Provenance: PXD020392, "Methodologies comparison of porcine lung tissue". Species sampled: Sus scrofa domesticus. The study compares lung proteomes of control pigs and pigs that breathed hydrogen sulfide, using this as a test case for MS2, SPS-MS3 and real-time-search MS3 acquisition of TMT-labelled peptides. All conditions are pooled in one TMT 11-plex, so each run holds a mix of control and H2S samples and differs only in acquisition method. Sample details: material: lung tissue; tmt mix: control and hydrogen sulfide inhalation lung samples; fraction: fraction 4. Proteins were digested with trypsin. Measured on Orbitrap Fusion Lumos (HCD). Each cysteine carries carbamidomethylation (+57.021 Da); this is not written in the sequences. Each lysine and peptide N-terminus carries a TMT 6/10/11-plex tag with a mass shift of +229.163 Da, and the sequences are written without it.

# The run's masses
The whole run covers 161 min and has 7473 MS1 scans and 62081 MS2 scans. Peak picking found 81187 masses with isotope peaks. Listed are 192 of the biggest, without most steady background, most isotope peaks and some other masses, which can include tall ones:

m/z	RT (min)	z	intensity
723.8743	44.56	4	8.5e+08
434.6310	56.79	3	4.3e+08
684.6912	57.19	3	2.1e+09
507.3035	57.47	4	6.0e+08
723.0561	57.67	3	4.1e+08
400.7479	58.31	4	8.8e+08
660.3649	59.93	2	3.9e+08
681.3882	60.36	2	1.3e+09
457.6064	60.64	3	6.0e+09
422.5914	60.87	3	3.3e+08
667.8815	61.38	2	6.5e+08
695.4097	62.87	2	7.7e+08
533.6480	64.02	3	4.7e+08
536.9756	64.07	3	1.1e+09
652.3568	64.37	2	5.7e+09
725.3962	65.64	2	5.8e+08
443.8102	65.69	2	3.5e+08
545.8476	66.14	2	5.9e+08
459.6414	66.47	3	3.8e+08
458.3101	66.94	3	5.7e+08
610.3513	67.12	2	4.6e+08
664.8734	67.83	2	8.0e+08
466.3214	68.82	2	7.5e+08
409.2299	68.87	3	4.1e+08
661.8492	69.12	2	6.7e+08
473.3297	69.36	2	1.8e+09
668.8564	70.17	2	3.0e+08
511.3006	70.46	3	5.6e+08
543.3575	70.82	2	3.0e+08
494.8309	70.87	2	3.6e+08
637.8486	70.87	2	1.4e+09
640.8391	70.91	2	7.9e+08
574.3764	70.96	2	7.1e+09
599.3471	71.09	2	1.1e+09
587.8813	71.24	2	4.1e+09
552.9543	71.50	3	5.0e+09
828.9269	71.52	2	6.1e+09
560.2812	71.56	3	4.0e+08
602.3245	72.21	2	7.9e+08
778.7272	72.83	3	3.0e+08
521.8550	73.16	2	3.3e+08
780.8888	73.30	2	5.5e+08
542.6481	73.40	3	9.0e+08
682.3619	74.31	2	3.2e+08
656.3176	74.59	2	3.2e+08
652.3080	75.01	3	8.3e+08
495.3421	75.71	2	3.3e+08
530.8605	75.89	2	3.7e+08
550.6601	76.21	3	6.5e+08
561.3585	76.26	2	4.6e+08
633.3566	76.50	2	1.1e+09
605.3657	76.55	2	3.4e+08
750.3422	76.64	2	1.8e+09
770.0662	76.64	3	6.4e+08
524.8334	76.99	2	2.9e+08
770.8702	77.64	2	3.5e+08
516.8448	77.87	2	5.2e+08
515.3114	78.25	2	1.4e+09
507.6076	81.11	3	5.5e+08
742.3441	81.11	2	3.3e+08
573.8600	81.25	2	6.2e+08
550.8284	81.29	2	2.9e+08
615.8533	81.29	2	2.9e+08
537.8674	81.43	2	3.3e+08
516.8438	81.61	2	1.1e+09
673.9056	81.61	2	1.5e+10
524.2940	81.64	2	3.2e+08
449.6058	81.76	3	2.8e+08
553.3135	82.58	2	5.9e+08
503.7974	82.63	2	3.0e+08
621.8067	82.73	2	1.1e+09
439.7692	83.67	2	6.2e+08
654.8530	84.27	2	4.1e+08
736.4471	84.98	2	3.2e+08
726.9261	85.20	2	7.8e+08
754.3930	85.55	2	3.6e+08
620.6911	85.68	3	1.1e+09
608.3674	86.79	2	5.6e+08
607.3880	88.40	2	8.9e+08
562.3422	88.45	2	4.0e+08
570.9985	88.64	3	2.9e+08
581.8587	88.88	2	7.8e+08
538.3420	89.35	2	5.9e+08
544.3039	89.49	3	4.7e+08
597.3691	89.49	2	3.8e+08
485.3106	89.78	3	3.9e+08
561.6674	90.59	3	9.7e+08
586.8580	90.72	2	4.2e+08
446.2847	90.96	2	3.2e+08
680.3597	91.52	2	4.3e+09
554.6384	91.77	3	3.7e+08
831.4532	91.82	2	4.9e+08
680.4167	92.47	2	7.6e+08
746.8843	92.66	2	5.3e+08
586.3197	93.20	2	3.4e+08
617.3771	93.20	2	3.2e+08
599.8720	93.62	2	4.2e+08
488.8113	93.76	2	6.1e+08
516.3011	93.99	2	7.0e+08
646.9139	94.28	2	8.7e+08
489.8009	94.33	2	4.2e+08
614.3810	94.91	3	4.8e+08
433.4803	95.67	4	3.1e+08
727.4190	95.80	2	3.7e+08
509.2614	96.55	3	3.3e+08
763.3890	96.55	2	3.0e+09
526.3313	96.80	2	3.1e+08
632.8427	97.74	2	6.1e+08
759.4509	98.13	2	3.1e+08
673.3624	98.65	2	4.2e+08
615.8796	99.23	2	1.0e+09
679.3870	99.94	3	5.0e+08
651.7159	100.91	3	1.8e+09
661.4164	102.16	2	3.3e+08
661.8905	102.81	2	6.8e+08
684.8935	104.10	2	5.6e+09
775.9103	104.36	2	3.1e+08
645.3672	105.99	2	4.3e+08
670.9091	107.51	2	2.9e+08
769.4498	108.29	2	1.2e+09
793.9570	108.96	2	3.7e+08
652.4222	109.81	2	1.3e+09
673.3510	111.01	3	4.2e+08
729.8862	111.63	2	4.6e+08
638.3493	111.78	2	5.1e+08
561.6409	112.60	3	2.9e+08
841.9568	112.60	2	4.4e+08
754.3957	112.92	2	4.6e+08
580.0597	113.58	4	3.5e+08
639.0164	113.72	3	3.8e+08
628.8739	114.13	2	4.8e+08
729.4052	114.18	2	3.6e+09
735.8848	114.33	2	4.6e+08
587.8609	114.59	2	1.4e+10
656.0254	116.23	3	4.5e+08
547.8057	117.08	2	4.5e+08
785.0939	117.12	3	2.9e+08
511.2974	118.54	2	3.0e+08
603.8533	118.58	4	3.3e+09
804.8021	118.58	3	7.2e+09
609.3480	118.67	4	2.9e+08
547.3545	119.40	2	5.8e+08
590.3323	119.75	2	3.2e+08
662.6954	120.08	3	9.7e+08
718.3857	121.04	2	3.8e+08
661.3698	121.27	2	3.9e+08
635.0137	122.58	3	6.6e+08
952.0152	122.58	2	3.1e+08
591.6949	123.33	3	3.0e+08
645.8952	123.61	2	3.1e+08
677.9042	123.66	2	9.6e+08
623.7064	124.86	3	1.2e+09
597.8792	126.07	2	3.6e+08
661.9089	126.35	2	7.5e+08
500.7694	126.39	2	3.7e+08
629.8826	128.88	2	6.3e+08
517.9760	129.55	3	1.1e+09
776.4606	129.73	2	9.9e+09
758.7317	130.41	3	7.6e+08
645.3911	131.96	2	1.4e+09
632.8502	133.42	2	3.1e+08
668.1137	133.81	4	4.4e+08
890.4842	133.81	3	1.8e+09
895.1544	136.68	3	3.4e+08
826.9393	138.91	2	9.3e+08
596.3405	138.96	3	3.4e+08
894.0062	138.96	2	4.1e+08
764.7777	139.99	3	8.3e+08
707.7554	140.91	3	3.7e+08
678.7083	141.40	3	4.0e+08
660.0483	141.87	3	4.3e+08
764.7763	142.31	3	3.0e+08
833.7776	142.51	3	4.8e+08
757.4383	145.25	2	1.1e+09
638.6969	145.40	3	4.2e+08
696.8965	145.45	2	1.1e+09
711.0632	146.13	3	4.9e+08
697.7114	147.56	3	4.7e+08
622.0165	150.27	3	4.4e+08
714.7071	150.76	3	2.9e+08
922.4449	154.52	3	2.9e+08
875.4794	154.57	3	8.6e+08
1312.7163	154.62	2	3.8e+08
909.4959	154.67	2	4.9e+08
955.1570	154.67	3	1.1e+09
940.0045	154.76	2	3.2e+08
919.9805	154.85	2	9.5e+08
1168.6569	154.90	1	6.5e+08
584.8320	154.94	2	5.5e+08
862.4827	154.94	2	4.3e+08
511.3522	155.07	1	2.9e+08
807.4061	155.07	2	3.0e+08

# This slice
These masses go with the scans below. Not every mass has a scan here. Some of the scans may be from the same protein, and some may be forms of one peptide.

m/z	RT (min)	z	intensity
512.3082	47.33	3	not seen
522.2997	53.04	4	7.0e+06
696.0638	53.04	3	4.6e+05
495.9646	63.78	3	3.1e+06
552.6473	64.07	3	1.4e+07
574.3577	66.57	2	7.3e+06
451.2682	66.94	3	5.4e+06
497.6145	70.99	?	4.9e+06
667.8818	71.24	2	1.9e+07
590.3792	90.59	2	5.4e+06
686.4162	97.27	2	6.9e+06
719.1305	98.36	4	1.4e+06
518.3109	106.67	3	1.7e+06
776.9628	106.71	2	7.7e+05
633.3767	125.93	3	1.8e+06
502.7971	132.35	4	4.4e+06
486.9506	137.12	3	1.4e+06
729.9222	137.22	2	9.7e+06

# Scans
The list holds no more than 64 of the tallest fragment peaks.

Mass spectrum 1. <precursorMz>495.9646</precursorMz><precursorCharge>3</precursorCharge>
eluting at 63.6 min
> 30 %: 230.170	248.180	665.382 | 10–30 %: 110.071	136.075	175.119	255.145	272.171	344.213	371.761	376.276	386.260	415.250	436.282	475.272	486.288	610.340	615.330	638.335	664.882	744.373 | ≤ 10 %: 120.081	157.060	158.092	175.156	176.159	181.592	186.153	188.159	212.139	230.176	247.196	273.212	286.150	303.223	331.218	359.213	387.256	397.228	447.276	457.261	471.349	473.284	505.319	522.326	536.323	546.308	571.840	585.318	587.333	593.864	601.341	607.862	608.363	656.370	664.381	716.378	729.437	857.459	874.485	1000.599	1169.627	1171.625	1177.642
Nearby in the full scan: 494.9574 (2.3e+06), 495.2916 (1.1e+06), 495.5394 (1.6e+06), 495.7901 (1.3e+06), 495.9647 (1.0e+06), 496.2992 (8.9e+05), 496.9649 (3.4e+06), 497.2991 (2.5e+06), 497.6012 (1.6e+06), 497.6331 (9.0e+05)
Candidate peptides:
#1 NAAEELKPR, very high
Assignments: 158.092 [y1-17] | 175.119 [y1] | 230.170 [whole tag] | 255.145 [y2-17] | 272.171 [y2] | 344.213 [b1] | 371.761 [y4^2+] | 387.256 [a2] | 415.250 [b2] | 436.282 [y5^2+] | 486.288 [b3] | 536.323 [y7^2+] | 571.840 [y8^2+] | 587.333 [a4] | 607.862 [b7^2+] | 608.363 [b7^2+ iso1] | 615.330 [b4] | 716.378 [a5] | 729.437 [EELK internal] | 744.373 [b5] | 857.459 [b6] | 1000.599 [y6]
Looks chimeric with: TGSYM[+15.9949]VQAVQR (3+), giving 473.284 [y4] | 475.272 [b3] | 601.341 [y5] | 638.335 [b4]

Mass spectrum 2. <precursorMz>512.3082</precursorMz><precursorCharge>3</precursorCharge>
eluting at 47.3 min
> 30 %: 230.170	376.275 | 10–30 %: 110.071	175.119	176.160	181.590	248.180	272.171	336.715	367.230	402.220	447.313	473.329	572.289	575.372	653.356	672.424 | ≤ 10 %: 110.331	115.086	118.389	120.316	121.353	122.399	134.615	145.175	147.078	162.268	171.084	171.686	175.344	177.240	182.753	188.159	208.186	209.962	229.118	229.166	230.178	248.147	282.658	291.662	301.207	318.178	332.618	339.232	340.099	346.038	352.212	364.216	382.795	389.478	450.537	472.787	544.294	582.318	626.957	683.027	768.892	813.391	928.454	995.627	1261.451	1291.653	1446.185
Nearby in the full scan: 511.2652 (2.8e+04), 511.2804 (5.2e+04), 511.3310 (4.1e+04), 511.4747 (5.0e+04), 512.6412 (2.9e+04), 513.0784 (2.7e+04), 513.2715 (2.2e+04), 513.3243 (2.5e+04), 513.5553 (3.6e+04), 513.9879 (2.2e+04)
Candidate peptides:
#1 HQSALPPQAK, very high
Assignments: 110.071 [immonium H] | 230.170 [whole tag] | 248.147 [b2^2+] | 282.658 [b3-18^2+] | 291.662 [b3^2+] | 318.178 [b4-18^2+] | 336.715 [y4^2+] | 339.232 [a1] | 367.230 [b1] | 376.275 [y1] | 447.313 [y2] | 575.372 [y3] | 582.318 [b3] | 653.356 [b4] | 672.424 [y4]

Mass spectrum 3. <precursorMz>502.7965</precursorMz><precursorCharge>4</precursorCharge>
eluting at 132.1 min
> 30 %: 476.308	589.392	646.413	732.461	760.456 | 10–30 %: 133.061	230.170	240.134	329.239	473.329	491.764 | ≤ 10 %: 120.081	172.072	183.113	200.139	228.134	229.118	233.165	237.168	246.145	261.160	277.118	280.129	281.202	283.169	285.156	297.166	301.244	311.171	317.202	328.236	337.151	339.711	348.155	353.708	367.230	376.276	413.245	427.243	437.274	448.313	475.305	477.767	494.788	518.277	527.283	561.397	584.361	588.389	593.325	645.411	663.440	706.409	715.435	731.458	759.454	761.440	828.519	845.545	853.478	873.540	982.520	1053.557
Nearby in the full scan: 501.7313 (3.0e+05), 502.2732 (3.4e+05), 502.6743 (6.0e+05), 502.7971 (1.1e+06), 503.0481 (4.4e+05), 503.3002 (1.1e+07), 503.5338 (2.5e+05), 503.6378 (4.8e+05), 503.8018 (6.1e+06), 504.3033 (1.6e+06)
Candidate peptides:
#1 HPELFEALGIAQPK, very high
Assignments: 120.081 [immonium F] | 230.170 [whole tag] | 237.168 [y2^2+] | 297.166 [b3^2+] | 353.708 [b4^2+] | 367.230 [b1] | 376.276 [y1] | 427.243 [b5^2+] | 473.329 [y2] | 491.764 [b6^2+] | 518.277 [b7-18^2+] | 527.283 [b7^2+] | 584.361 [y3-17] | 593.325 [b3] | 706.409 [b4] | 853.478 [b5] | 982.520 [b6] | 1053.557 [b7]

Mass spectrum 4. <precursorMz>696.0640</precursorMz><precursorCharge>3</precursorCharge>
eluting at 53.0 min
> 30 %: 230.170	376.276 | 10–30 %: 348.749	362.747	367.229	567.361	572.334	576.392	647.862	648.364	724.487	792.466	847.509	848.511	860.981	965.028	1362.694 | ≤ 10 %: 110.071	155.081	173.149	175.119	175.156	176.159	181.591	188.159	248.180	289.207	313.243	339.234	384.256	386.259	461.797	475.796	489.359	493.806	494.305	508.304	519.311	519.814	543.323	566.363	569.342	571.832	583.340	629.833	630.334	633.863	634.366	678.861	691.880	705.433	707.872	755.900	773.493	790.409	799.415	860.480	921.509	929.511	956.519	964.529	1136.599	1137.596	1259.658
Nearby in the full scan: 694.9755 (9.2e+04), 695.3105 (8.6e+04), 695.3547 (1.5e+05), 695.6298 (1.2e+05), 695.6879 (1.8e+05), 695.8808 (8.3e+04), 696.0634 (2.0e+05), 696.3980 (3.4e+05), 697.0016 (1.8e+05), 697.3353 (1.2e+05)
Candidate peptides:
#1 HKPESQESESLK, very high
Assignments: 110.071 [immonium H] | 230.170 [whole tag] | 339.234 [a1] | 362.747 [b2^2+] | 367.229 [b1] | 376.276 [y1] | 475.796 [b4^2+] | 489.359 [y2] | 519.311 [b5^2+] | 519.814 [b5^2+ iso1] | 576.392 [y3] | 583.340 [b6^2+] | 647.862 [b7^2+] | 648.364 [b7^2+ iso1] | 705.433 [y4] | 724.487 [b2] | 755.900 [b9^2+] | 790.409 [b10-18^2+] | 792.466 [y5] | 799.415 [b10^2+] | 860.480 [y11^2+] | 860.981 [y11^2+ iso1] | 921.509 [y6] | 1136.599 [y8] | 1137.596 [y8 iso1] | 1362.694 [y10]

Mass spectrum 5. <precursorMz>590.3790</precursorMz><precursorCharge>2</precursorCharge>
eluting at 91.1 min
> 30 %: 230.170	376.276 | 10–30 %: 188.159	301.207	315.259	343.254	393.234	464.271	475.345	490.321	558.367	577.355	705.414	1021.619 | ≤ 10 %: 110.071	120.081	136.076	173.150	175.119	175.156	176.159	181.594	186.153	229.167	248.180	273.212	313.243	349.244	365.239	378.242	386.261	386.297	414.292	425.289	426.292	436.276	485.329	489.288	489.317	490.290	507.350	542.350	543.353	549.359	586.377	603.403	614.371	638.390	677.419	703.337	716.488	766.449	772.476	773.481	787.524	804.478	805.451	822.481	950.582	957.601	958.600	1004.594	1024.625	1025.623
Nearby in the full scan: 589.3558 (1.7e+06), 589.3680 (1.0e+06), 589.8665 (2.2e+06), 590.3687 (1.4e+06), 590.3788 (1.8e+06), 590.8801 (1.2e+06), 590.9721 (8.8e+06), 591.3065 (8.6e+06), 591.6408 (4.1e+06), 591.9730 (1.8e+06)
Candidate peptides:
#1 IAYLGGK, very low
Assignments: 136.076 [immonium Y] | 230.170 [whole tag] | 315.259 [a1] | 343.254 [b1] | 376.276 [y1] | 386.297 [a2] | 414.292 [b2] | 490.321 [y3] | 549.359 [a3] | 577.355 [b3] | 586.377 [y4-17] | 603.403 [y4] | 804.478 [b6]

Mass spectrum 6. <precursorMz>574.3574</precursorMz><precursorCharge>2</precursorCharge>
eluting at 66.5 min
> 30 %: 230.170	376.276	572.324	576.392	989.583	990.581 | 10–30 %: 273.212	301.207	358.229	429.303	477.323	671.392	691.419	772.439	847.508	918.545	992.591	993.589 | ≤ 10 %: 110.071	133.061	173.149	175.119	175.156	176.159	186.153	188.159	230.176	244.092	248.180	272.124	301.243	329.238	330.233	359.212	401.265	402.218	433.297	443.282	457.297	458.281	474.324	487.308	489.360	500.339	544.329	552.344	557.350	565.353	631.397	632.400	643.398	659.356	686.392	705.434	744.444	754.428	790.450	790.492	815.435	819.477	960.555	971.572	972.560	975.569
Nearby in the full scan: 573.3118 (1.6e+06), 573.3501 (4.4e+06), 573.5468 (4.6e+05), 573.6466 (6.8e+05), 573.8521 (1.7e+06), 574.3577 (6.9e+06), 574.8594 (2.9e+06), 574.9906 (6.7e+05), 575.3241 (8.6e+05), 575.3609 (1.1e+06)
Candidate peptides:
#1 GLGDVTK, low
Assignments: 230.170 [whole tag] | 272.124 [GDV internal] | 376.276 [y1] | 429.303 [a3] | 457.297 [b3] | 477.323 [y2] | 544.329 [a4] | 565.353 [precursor-18^2+] | 572.324 [b4] | 576.392 [y3] | 643.398 [a5] | 671.392 [b5] | 691.419 [y4] | 744.444 [a6] | 754.428 [b6-18] | 772.439 [b6]

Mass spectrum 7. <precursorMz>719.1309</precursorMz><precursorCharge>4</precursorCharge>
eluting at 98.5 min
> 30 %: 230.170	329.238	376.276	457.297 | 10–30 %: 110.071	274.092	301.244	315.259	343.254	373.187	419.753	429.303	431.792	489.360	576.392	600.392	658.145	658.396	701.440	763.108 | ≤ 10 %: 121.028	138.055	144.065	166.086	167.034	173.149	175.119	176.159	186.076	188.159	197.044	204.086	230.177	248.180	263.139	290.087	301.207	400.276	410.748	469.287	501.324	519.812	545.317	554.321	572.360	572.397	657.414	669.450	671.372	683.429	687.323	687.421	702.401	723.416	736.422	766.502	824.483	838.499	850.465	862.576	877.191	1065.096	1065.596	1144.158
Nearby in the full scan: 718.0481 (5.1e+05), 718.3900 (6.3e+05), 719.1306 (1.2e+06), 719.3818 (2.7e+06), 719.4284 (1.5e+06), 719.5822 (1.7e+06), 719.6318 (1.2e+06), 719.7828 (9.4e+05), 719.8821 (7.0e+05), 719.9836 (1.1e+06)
Candidate peptides:
#1 LGTVTHVTSFSHASPGSQGGCSLK, very high
Assignments: 110.071 [immonium H] | 230.170 [whole tag] | 315.259 [a1] | 343.254 [b1] | 376.276 [y1] | 400.276 [b2] | 410.748 [b6-18^2+] | 419.753 [b6^2+] | 469.287 [b7^2+] | 489.360 [y2] | 501.324 [b3] | 519.812 [b8^2+] | 554.321 [b9-18^2+] | 572.397 [a4] | 576.392 [y3] | 600.392 [b4] | 671.372 [b11-18^2+] | 683.429 [b5-18] | 701.440 [b5] | 736.422 [y4] | 838.499 [b6] | 850.465 [y6]

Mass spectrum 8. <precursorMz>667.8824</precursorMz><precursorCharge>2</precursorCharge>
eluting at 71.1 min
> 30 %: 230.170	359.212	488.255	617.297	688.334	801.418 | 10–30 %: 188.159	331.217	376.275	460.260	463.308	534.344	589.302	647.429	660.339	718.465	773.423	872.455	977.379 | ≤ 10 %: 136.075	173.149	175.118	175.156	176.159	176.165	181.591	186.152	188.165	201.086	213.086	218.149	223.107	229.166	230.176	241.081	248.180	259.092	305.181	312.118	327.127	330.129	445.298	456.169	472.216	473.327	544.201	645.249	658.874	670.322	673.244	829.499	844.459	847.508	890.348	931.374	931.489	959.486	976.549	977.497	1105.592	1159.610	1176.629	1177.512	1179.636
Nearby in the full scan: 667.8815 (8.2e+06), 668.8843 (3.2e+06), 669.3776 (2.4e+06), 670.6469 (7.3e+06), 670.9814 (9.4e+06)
Candidate peptides:
#1 EEEALASK, very high
Assignments: 201.086 [EA internal] | 230.170 [whole tag] | 241.081 [EE-18 internal] | 259.092 [EE internal] | 312.118 [EEA-18 internal] | 330.129 [EEA internal] | 331.217 [a1] | 359.212 [b1] | 376.275 [y1] | 445.298 [y2-18] | 460.260 [a2] | 463.308 [y2] | 488.255 [b2] | 534.344 [y3] | 589.302 [a3] | 617.297 [b3] | 647.429 [y4] | 658.874 [precursor-18^2+] | 660.339 [a4] | 670.322 [b4-18] | 688.334 [b4] | 718.465 [y5] | 773.423 [a5] | 801.418 [b5] | 829.499 [y6-18] | 844.459 [a6] | 847.508 [y6] | 872.455 [b6] | 931.489 [a7] | 959.486 [b7] | 976.549 [y7]

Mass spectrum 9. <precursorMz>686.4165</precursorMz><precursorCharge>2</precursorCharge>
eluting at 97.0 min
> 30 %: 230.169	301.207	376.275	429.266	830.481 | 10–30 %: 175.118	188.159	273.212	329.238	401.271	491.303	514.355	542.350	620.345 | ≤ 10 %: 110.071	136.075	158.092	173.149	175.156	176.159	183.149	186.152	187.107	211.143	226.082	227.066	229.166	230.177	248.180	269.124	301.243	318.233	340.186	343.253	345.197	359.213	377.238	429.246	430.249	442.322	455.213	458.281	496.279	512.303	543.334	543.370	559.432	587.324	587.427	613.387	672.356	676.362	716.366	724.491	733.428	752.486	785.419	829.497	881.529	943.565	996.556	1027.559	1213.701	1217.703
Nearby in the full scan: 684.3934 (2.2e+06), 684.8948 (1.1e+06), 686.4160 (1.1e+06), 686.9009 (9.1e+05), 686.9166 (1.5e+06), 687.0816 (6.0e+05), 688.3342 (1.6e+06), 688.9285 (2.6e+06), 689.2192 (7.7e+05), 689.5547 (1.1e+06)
Candidate peptides:
#1 AQLPLEDK, very high
Assignments: 183.149 [LP-28 internal] | 211.143 [LP internal] | 230.169 [whole tag] | 273.212 [a1] | 301.207 [b1] | 340.186 [PLE internal] | 376.275 [y1] | 401.271 [a2] | 429.266 [b2] | 455.213 [PLED internal] | 491.303 [y2] | 514.355 [a3] | 542.350 [b3] | 620.345 [y3] | 724.491 [a5] | 733.428 [y4] | 752.486 [b5] | 830.481 [y5] | 881.529 [b6] | 943.565 [y6] | 996.556 [b7]

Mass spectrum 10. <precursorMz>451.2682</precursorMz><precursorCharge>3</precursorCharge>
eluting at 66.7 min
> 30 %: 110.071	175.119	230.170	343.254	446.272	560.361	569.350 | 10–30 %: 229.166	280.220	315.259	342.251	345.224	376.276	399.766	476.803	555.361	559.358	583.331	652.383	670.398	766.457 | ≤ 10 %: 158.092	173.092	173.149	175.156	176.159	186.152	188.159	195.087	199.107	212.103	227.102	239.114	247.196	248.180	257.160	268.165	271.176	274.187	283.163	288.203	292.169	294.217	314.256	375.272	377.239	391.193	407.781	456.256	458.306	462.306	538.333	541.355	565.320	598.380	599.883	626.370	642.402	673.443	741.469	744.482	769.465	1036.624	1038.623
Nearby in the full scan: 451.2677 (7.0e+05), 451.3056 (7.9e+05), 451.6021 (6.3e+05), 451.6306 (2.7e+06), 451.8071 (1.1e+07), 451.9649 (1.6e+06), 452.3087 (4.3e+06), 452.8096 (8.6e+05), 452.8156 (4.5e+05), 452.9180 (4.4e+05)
Candidate peptides:
#1 LPETVHTAVR, very high
Assignments: 110.071 [immonium H] | 158.092 [y1-17] | 173.092 [TA internal] | 175.119 [y1] | 199.107 [PE-28 internal] | 227.102 [PE internal] | 230.170 [whole tag] | 239.114 [HT internal] | 257.160 [y2-17] | 274.187 [y2] | 283.163 [y5-18^2+] | 292.169 [y5^2+] | 315.259 [a1] | 343.254 [b1] | 345.224 [y3] | 446.272 [y4] | 541.355 [a3] | 565.320 [y5-18] | 569.350 [b3] | 583.331 [y5] | 642.402 [a4] | 652.383 [b4-18] | 670.398 [b4] | 741.469 [a5] | 769.465 [b5]

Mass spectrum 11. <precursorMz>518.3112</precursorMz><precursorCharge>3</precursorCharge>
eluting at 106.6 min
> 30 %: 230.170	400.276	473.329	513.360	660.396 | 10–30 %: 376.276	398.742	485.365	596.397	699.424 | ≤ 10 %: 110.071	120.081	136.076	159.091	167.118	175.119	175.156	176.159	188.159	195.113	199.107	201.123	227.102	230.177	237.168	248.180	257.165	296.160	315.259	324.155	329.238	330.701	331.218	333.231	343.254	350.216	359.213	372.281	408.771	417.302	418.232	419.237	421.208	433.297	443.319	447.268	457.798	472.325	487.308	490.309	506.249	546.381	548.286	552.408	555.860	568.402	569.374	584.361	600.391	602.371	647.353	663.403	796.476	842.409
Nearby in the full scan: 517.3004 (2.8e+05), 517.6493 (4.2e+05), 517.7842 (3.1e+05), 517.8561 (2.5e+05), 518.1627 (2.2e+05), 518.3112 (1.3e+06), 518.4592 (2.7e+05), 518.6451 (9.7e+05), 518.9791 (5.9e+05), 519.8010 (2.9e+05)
Candidate peptides:
#1 LGLM[+15.9949]PPPEPK, very high
Assignments: 167.118 [PP-28 internal] | 195.113 [PP internal] | 199.107 [PE-28 internal] | 227.102 [PE internal] | 230.170 [whole tag] | 237.168 [y2^2+] | 315.259 [a1] | 324.155 [PPE internal] | 343.254 [b1] | 350.216 [y4^2+] | 372.281 [a2] | 376.276 [y1] | 398.742 [y5^2+] | 400.276 [b2] | 421.208 [PPPE internal] | 447.268 [y6^2+] | 473.329 [y2] | 485.365 [a3] | 513.360 [b3] | 584.361 [y3-18] | 596.397 [b4-64] | 602.371 [y3] | 660.396 [b4] | 699.424 [y4] | 796.476 [y5]

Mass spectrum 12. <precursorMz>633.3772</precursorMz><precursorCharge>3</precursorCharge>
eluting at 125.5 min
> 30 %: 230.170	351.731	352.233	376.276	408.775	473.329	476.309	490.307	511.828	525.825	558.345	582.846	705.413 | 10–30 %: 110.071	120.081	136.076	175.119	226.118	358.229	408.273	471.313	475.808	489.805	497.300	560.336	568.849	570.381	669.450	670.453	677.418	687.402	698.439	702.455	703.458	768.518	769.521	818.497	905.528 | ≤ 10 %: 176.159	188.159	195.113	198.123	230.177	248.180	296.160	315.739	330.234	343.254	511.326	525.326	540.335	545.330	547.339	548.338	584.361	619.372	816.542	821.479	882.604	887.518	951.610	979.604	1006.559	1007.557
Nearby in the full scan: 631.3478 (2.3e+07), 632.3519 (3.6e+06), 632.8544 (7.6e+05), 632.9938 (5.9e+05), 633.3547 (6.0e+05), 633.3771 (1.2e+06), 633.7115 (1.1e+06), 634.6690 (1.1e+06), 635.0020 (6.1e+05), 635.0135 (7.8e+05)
Candidate peptides:
#1 QLSFISPPTPQPK, very high
Assignments: 120.081 [immonium F] | 230.170 [whole tag] | 296.160 [PPT internal] | 330.234 [a1] | 358.229 [b1] | 376.276 [y1] | 471.313 [b2] | 473.329 [y2] | 497.300 [y7^2+] | 540.335 [b3-18] | 558.345 [b3] | 584.361 [y3-17] | 677.418 [a4] | 687.402 [b4-18] | 698.439 [y4] | 705.413 [b4] | 818.497 [b5] | 887.518 [b6-18] | 905.528 [b6]

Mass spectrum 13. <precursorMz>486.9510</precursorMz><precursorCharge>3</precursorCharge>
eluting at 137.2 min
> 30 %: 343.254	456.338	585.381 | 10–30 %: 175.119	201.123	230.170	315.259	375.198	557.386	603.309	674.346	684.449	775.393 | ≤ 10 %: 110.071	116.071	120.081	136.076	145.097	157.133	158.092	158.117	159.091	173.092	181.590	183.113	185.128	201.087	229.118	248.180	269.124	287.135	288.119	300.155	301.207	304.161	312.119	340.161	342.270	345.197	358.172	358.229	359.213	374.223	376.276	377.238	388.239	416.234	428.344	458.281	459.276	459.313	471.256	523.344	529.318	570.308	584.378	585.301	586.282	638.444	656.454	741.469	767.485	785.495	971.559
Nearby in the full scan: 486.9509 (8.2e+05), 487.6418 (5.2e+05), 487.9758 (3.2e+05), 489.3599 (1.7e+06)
Candidate peptides:
#1 LLEVTADLAER, very high
Assignments: 145.097 [TA-28 internal] | 157.133 [LA-28 internal] | 158.092 [y1-17] | 173.092 [TA internal] | 175.119 [y1] | 183.113 [VT-18 internal] | 185.128 [LA internal] | 201.087 [AE internal] | 201.123 [VT internal] | 229.118 [EV internal] | 230.170 [whole tag] | 287.135 [y2-17] | 288.119 [TAD internal] | 300.155 [ADL internal] | 304.161 [y2] | 315.259 [a1] | 343.254 [b1] | 358.172 [y3-17] | 375.198 [y3] | 428.344 [a2] | 456.338 [b2] | 471.256 [y4-17] | 557.386 [a3] | 585.301 [y5-18] | 585.381 [b3] | 586.282 [y5-17] | 603.309 [y5] | 656.454 [a4] | 674.346 [y6] | 684.449 [b4] | 767.485 [b5-18] | 775.393 [y7] | 785.495 [b5] | 971.559 [b7]

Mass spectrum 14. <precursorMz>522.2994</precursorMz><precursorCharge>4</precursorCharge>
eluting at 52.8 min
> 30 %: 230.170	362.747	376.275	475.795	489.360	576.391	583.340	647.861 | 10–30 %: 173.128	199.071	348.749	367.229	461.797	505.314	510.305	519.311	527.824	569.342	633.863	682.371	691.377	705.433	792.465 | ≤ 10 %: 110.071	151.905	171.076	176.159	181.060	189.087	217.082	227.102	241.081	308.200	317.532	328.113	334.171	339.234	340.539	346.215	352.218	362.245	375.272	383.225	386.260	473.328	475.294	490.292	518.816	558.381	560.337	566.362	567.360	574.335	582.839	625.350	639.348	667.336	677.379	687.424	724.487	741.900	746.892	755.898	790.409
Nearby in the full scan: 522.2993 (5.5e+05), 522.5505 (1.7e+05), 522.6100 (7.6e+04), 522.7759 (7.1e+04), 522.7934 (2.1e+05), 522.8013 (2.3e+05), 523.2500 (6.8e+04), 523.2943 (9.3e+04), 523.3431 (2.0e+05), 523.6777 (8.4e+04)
The same neutral mass as scan 4, in a different charge state and at about the same time. The peaks in common include that scan's b6^2+, b7^2+, b9^2+, y1, y2, y3, y4 and y5.
Candidate peptides:
#1 HKPESQESESLK, very high
Assignments: 110.071 [immonium H] | 189.087 [ES-28 internal] | 199.071 [ES-18 internal] | 217.082 [ES internal] | 227.102 [PE internal] | 230.170 [whole tag] | 317.532 [b4^3+] | 339.234 [a1] | 362.747 [b2^2+] | 367.229 [b1] | 376.275 [y1] | 475.795 [b4^2+] | 489.360 [y2] | 510.305 [b5-18^2+] | 519.311 [b5^2+] | 558.381 [y3-18] | 574.335 [b6-18^2+] | 576.391 [y3] | 583.340 [b6^2+] | 639.348 [b7-17^2+] | 647.861 [b7^2+] | 682.371 [b8-18^2+] | 687.424 [y4-18] | 691.377 [b8^2+] | 705.433 [y4] | 724.487 [b2] | 746.892 [b9-18^2+] | 755.898 [b9^2+] | 790.409 [b10-18^2+] | 792.465 [y5]

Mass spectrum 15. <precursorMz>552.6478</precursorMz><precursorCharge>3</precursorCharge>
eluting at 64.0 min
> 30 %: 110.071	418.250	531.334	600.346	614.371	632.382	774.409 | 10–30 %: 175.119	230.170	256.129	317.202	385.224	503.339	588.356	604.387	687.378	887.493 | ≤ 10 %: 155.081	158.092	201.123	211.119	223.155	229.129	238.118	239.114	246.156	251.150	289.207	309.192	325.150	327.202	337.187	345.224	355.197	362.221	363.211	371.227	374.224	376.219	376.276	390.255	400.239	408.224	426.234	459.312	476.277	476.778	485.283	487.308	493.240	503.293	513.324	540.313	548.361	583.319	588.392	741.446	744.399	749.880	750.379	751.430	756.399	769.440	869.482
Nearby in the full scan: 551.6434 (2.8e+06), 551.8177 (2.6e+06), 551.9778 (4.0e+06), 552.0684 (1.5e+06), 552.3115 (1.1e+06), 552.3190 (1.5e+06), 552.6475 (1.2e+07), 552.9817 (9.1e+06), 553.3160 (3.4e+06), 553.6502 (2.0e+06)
Candidate peptides:
#1 STITHISSPGTVAR, very high
Assignments: 110.071 [immonium H] | 155.081 [PG internal] | 158.092 [y1-17] | 175.119 [y1] | 201.123 [IS internal] | 211.119 [TH-28 internal] | 223.155 [HI-28 internal] | 229.129 [y2-17] | 230.170 [whole tag] | 238.118 [PGT-18 internal] | 239.114 [TH internal] | 246.156 [y2] | 251.150 [HI internal] | 256.129 [PGT internal] | 289.207 [a1] | 317.202 [b1] | 345.224 [y3] | 355.197 [PGTV internal] | 376.219 [b5-18^2+] | 385.224 [b5^2+] | 390.255 [a2] | 400.239 [b2-18] | 418.250 [b2] | 426.234 [PGTVA internal] | 476.277 [b7-18^2+] | 476.778 [b7-18^2+ iso1] | 485.283 [b7^2+] | 503.293 [y5] | 503.339 [a3] | 513.324 [b3-18] | 531.334 [b3] | 583.319 [y6-17] | 600.346 [y6] | 604.387 [a4] | 614.371 [b4-18] | 632.382 [b4] | 687.378 [y7] | 741.446 [a5] | 751.430 [b5-18] | 756.399 [y8-18] | 769.440 [b5] | 774.409 [y8] | 869.482 [y9-18] | 887.493 [y9]

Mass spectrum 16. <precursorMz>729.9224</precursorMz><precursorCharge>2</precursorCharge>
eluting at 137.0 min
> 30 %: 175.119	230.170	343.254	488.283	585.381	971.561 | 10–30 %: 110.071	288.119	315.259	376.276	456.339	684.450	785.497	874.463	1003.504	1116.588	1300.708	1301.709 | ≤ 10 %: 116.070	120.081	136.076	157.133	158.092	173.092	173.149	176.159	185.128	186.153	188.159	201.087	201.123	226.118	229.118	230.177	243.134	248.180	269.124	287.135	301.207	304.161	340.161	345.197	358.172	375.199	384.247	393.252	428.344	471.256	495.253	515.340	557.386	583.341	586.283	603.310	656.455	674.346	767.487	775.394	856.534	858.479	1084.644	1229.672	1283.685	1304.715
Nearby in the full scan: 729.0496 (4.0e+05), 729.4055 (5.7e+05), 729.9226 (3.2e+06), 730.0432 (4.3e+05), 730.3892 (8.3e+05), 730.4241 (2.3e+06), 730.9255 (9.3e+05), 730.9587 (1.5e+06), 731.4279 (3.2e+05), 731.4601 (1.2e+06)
Same neutral mass as scan 13, at another charge and at about the same time. The peaks in common include that scan's b5, b7, y1, y2, y3, y5, y6 and y7.
Candidate peptides:
#1 LLEVTADLAER, very high
Assignments: 157.133 [LA-28 internal] | 158.092 [y1-17] | 173.092 [TA internal] | 175.119 [y1] | 185.128 [LA internal] | 201.087 [AE internal] | 201.123 [VT internal] | 229.118 [EV internal] | 230.170 [whole tag] | 243.134 [LE internal] | 287.135 [y2-17] | 288.119 [TAD internal] | 304.161 [y2] | 315.259 [a1] | 343.254 [b1] | 358.172 [y3-17] | 375.199 [y3] | 428.344 [a2] | 456.339 [b2] | 471.256 [y4-17] | 488.283 [y4] | 557.386 [a3] | 585.381 [b3] | 586.283 [y5-17] | 603.310 [y5] | 656.455 [a4] | 674.346 [y6] | 684.450 [b4] | 767.487 [b5-18] | 775.394 [y7] | 785.497 [b5] | 856.534 [b6] | 874.463 [y8] | 971.561 [b7] | 1003.504 [y9] | 1084.644 [b8] | 1116.588 [y10]

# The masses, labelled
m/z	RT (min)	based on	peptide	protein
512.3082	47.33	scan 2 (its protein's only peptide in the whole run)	HQSALPPQAK	Protein SET (A0A8D0ZQM7) (rests on one peptide)
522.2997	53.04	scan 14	HKPESQESESLK	SLC16A7
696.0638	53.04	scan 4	HKPESQESESLK	SLC16A7
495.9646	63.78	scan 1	NAAEELKPR	RAE1
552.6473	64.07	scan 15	STITHISSPGTVAR	Smoothelin (A0A8D0QDF3)
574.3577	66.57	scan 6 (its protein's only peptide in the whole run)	GLGDVTK (only a guess)	Nuclear autoantigenic sperm protein (A0A8D1NCH9), if the peptide is right (rests on one peptide)
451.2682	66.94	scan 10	LPETVHTAVR	TNPO3
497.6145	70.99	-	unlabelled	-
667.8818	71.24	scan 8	EEEALASK	Smoothelin (A0A8D0QDF3)
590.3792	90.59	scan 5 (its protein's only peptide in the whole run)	IAYLGGK (only a guess)	DIO2, if the peptide is right (rests on one peptide)
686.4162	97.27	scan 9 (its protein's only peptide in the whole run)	AQLPLEDK	DCAKD (rests on one peptide)
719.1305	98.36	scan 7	LGTVTHVTSFSHASPGSQGGCSLK	Smoothelin (A0A8D0QDF3)
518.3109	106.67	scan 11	LGLM[+15.9949]PPPEPK	PRPF3
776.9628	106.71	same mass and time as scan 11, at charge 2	LGLM[+15.9949]PPPEPK	PRPF3
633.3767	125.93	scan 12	QLSFISPPTPQPK	PRPF3
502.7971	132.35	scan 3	HPELFEALGIAQPK	PSMC5
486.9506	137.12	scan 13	LLEVTADLAER	Smoothelin (A0A8D0QDF3)
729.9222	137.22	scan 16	LLEVTADLAER	Smoothelin (A0A8D0QDF3)

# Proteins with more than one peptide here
- Scans 7, 8, 13, 15 and 16: 4 peptides of Smoothelin (A0A8D0QDF3). These scans cover residues 17-27, 45-52 and 505-542 of its 943 residues.
- Scans 11 and 12: 2 peptides of U4/U6 small nuclear ribonucleoprotein Prp3 (PRPF3, A0A8D0IQV5). These scans cover residues 159-171 and 466-475 of its 683 residues.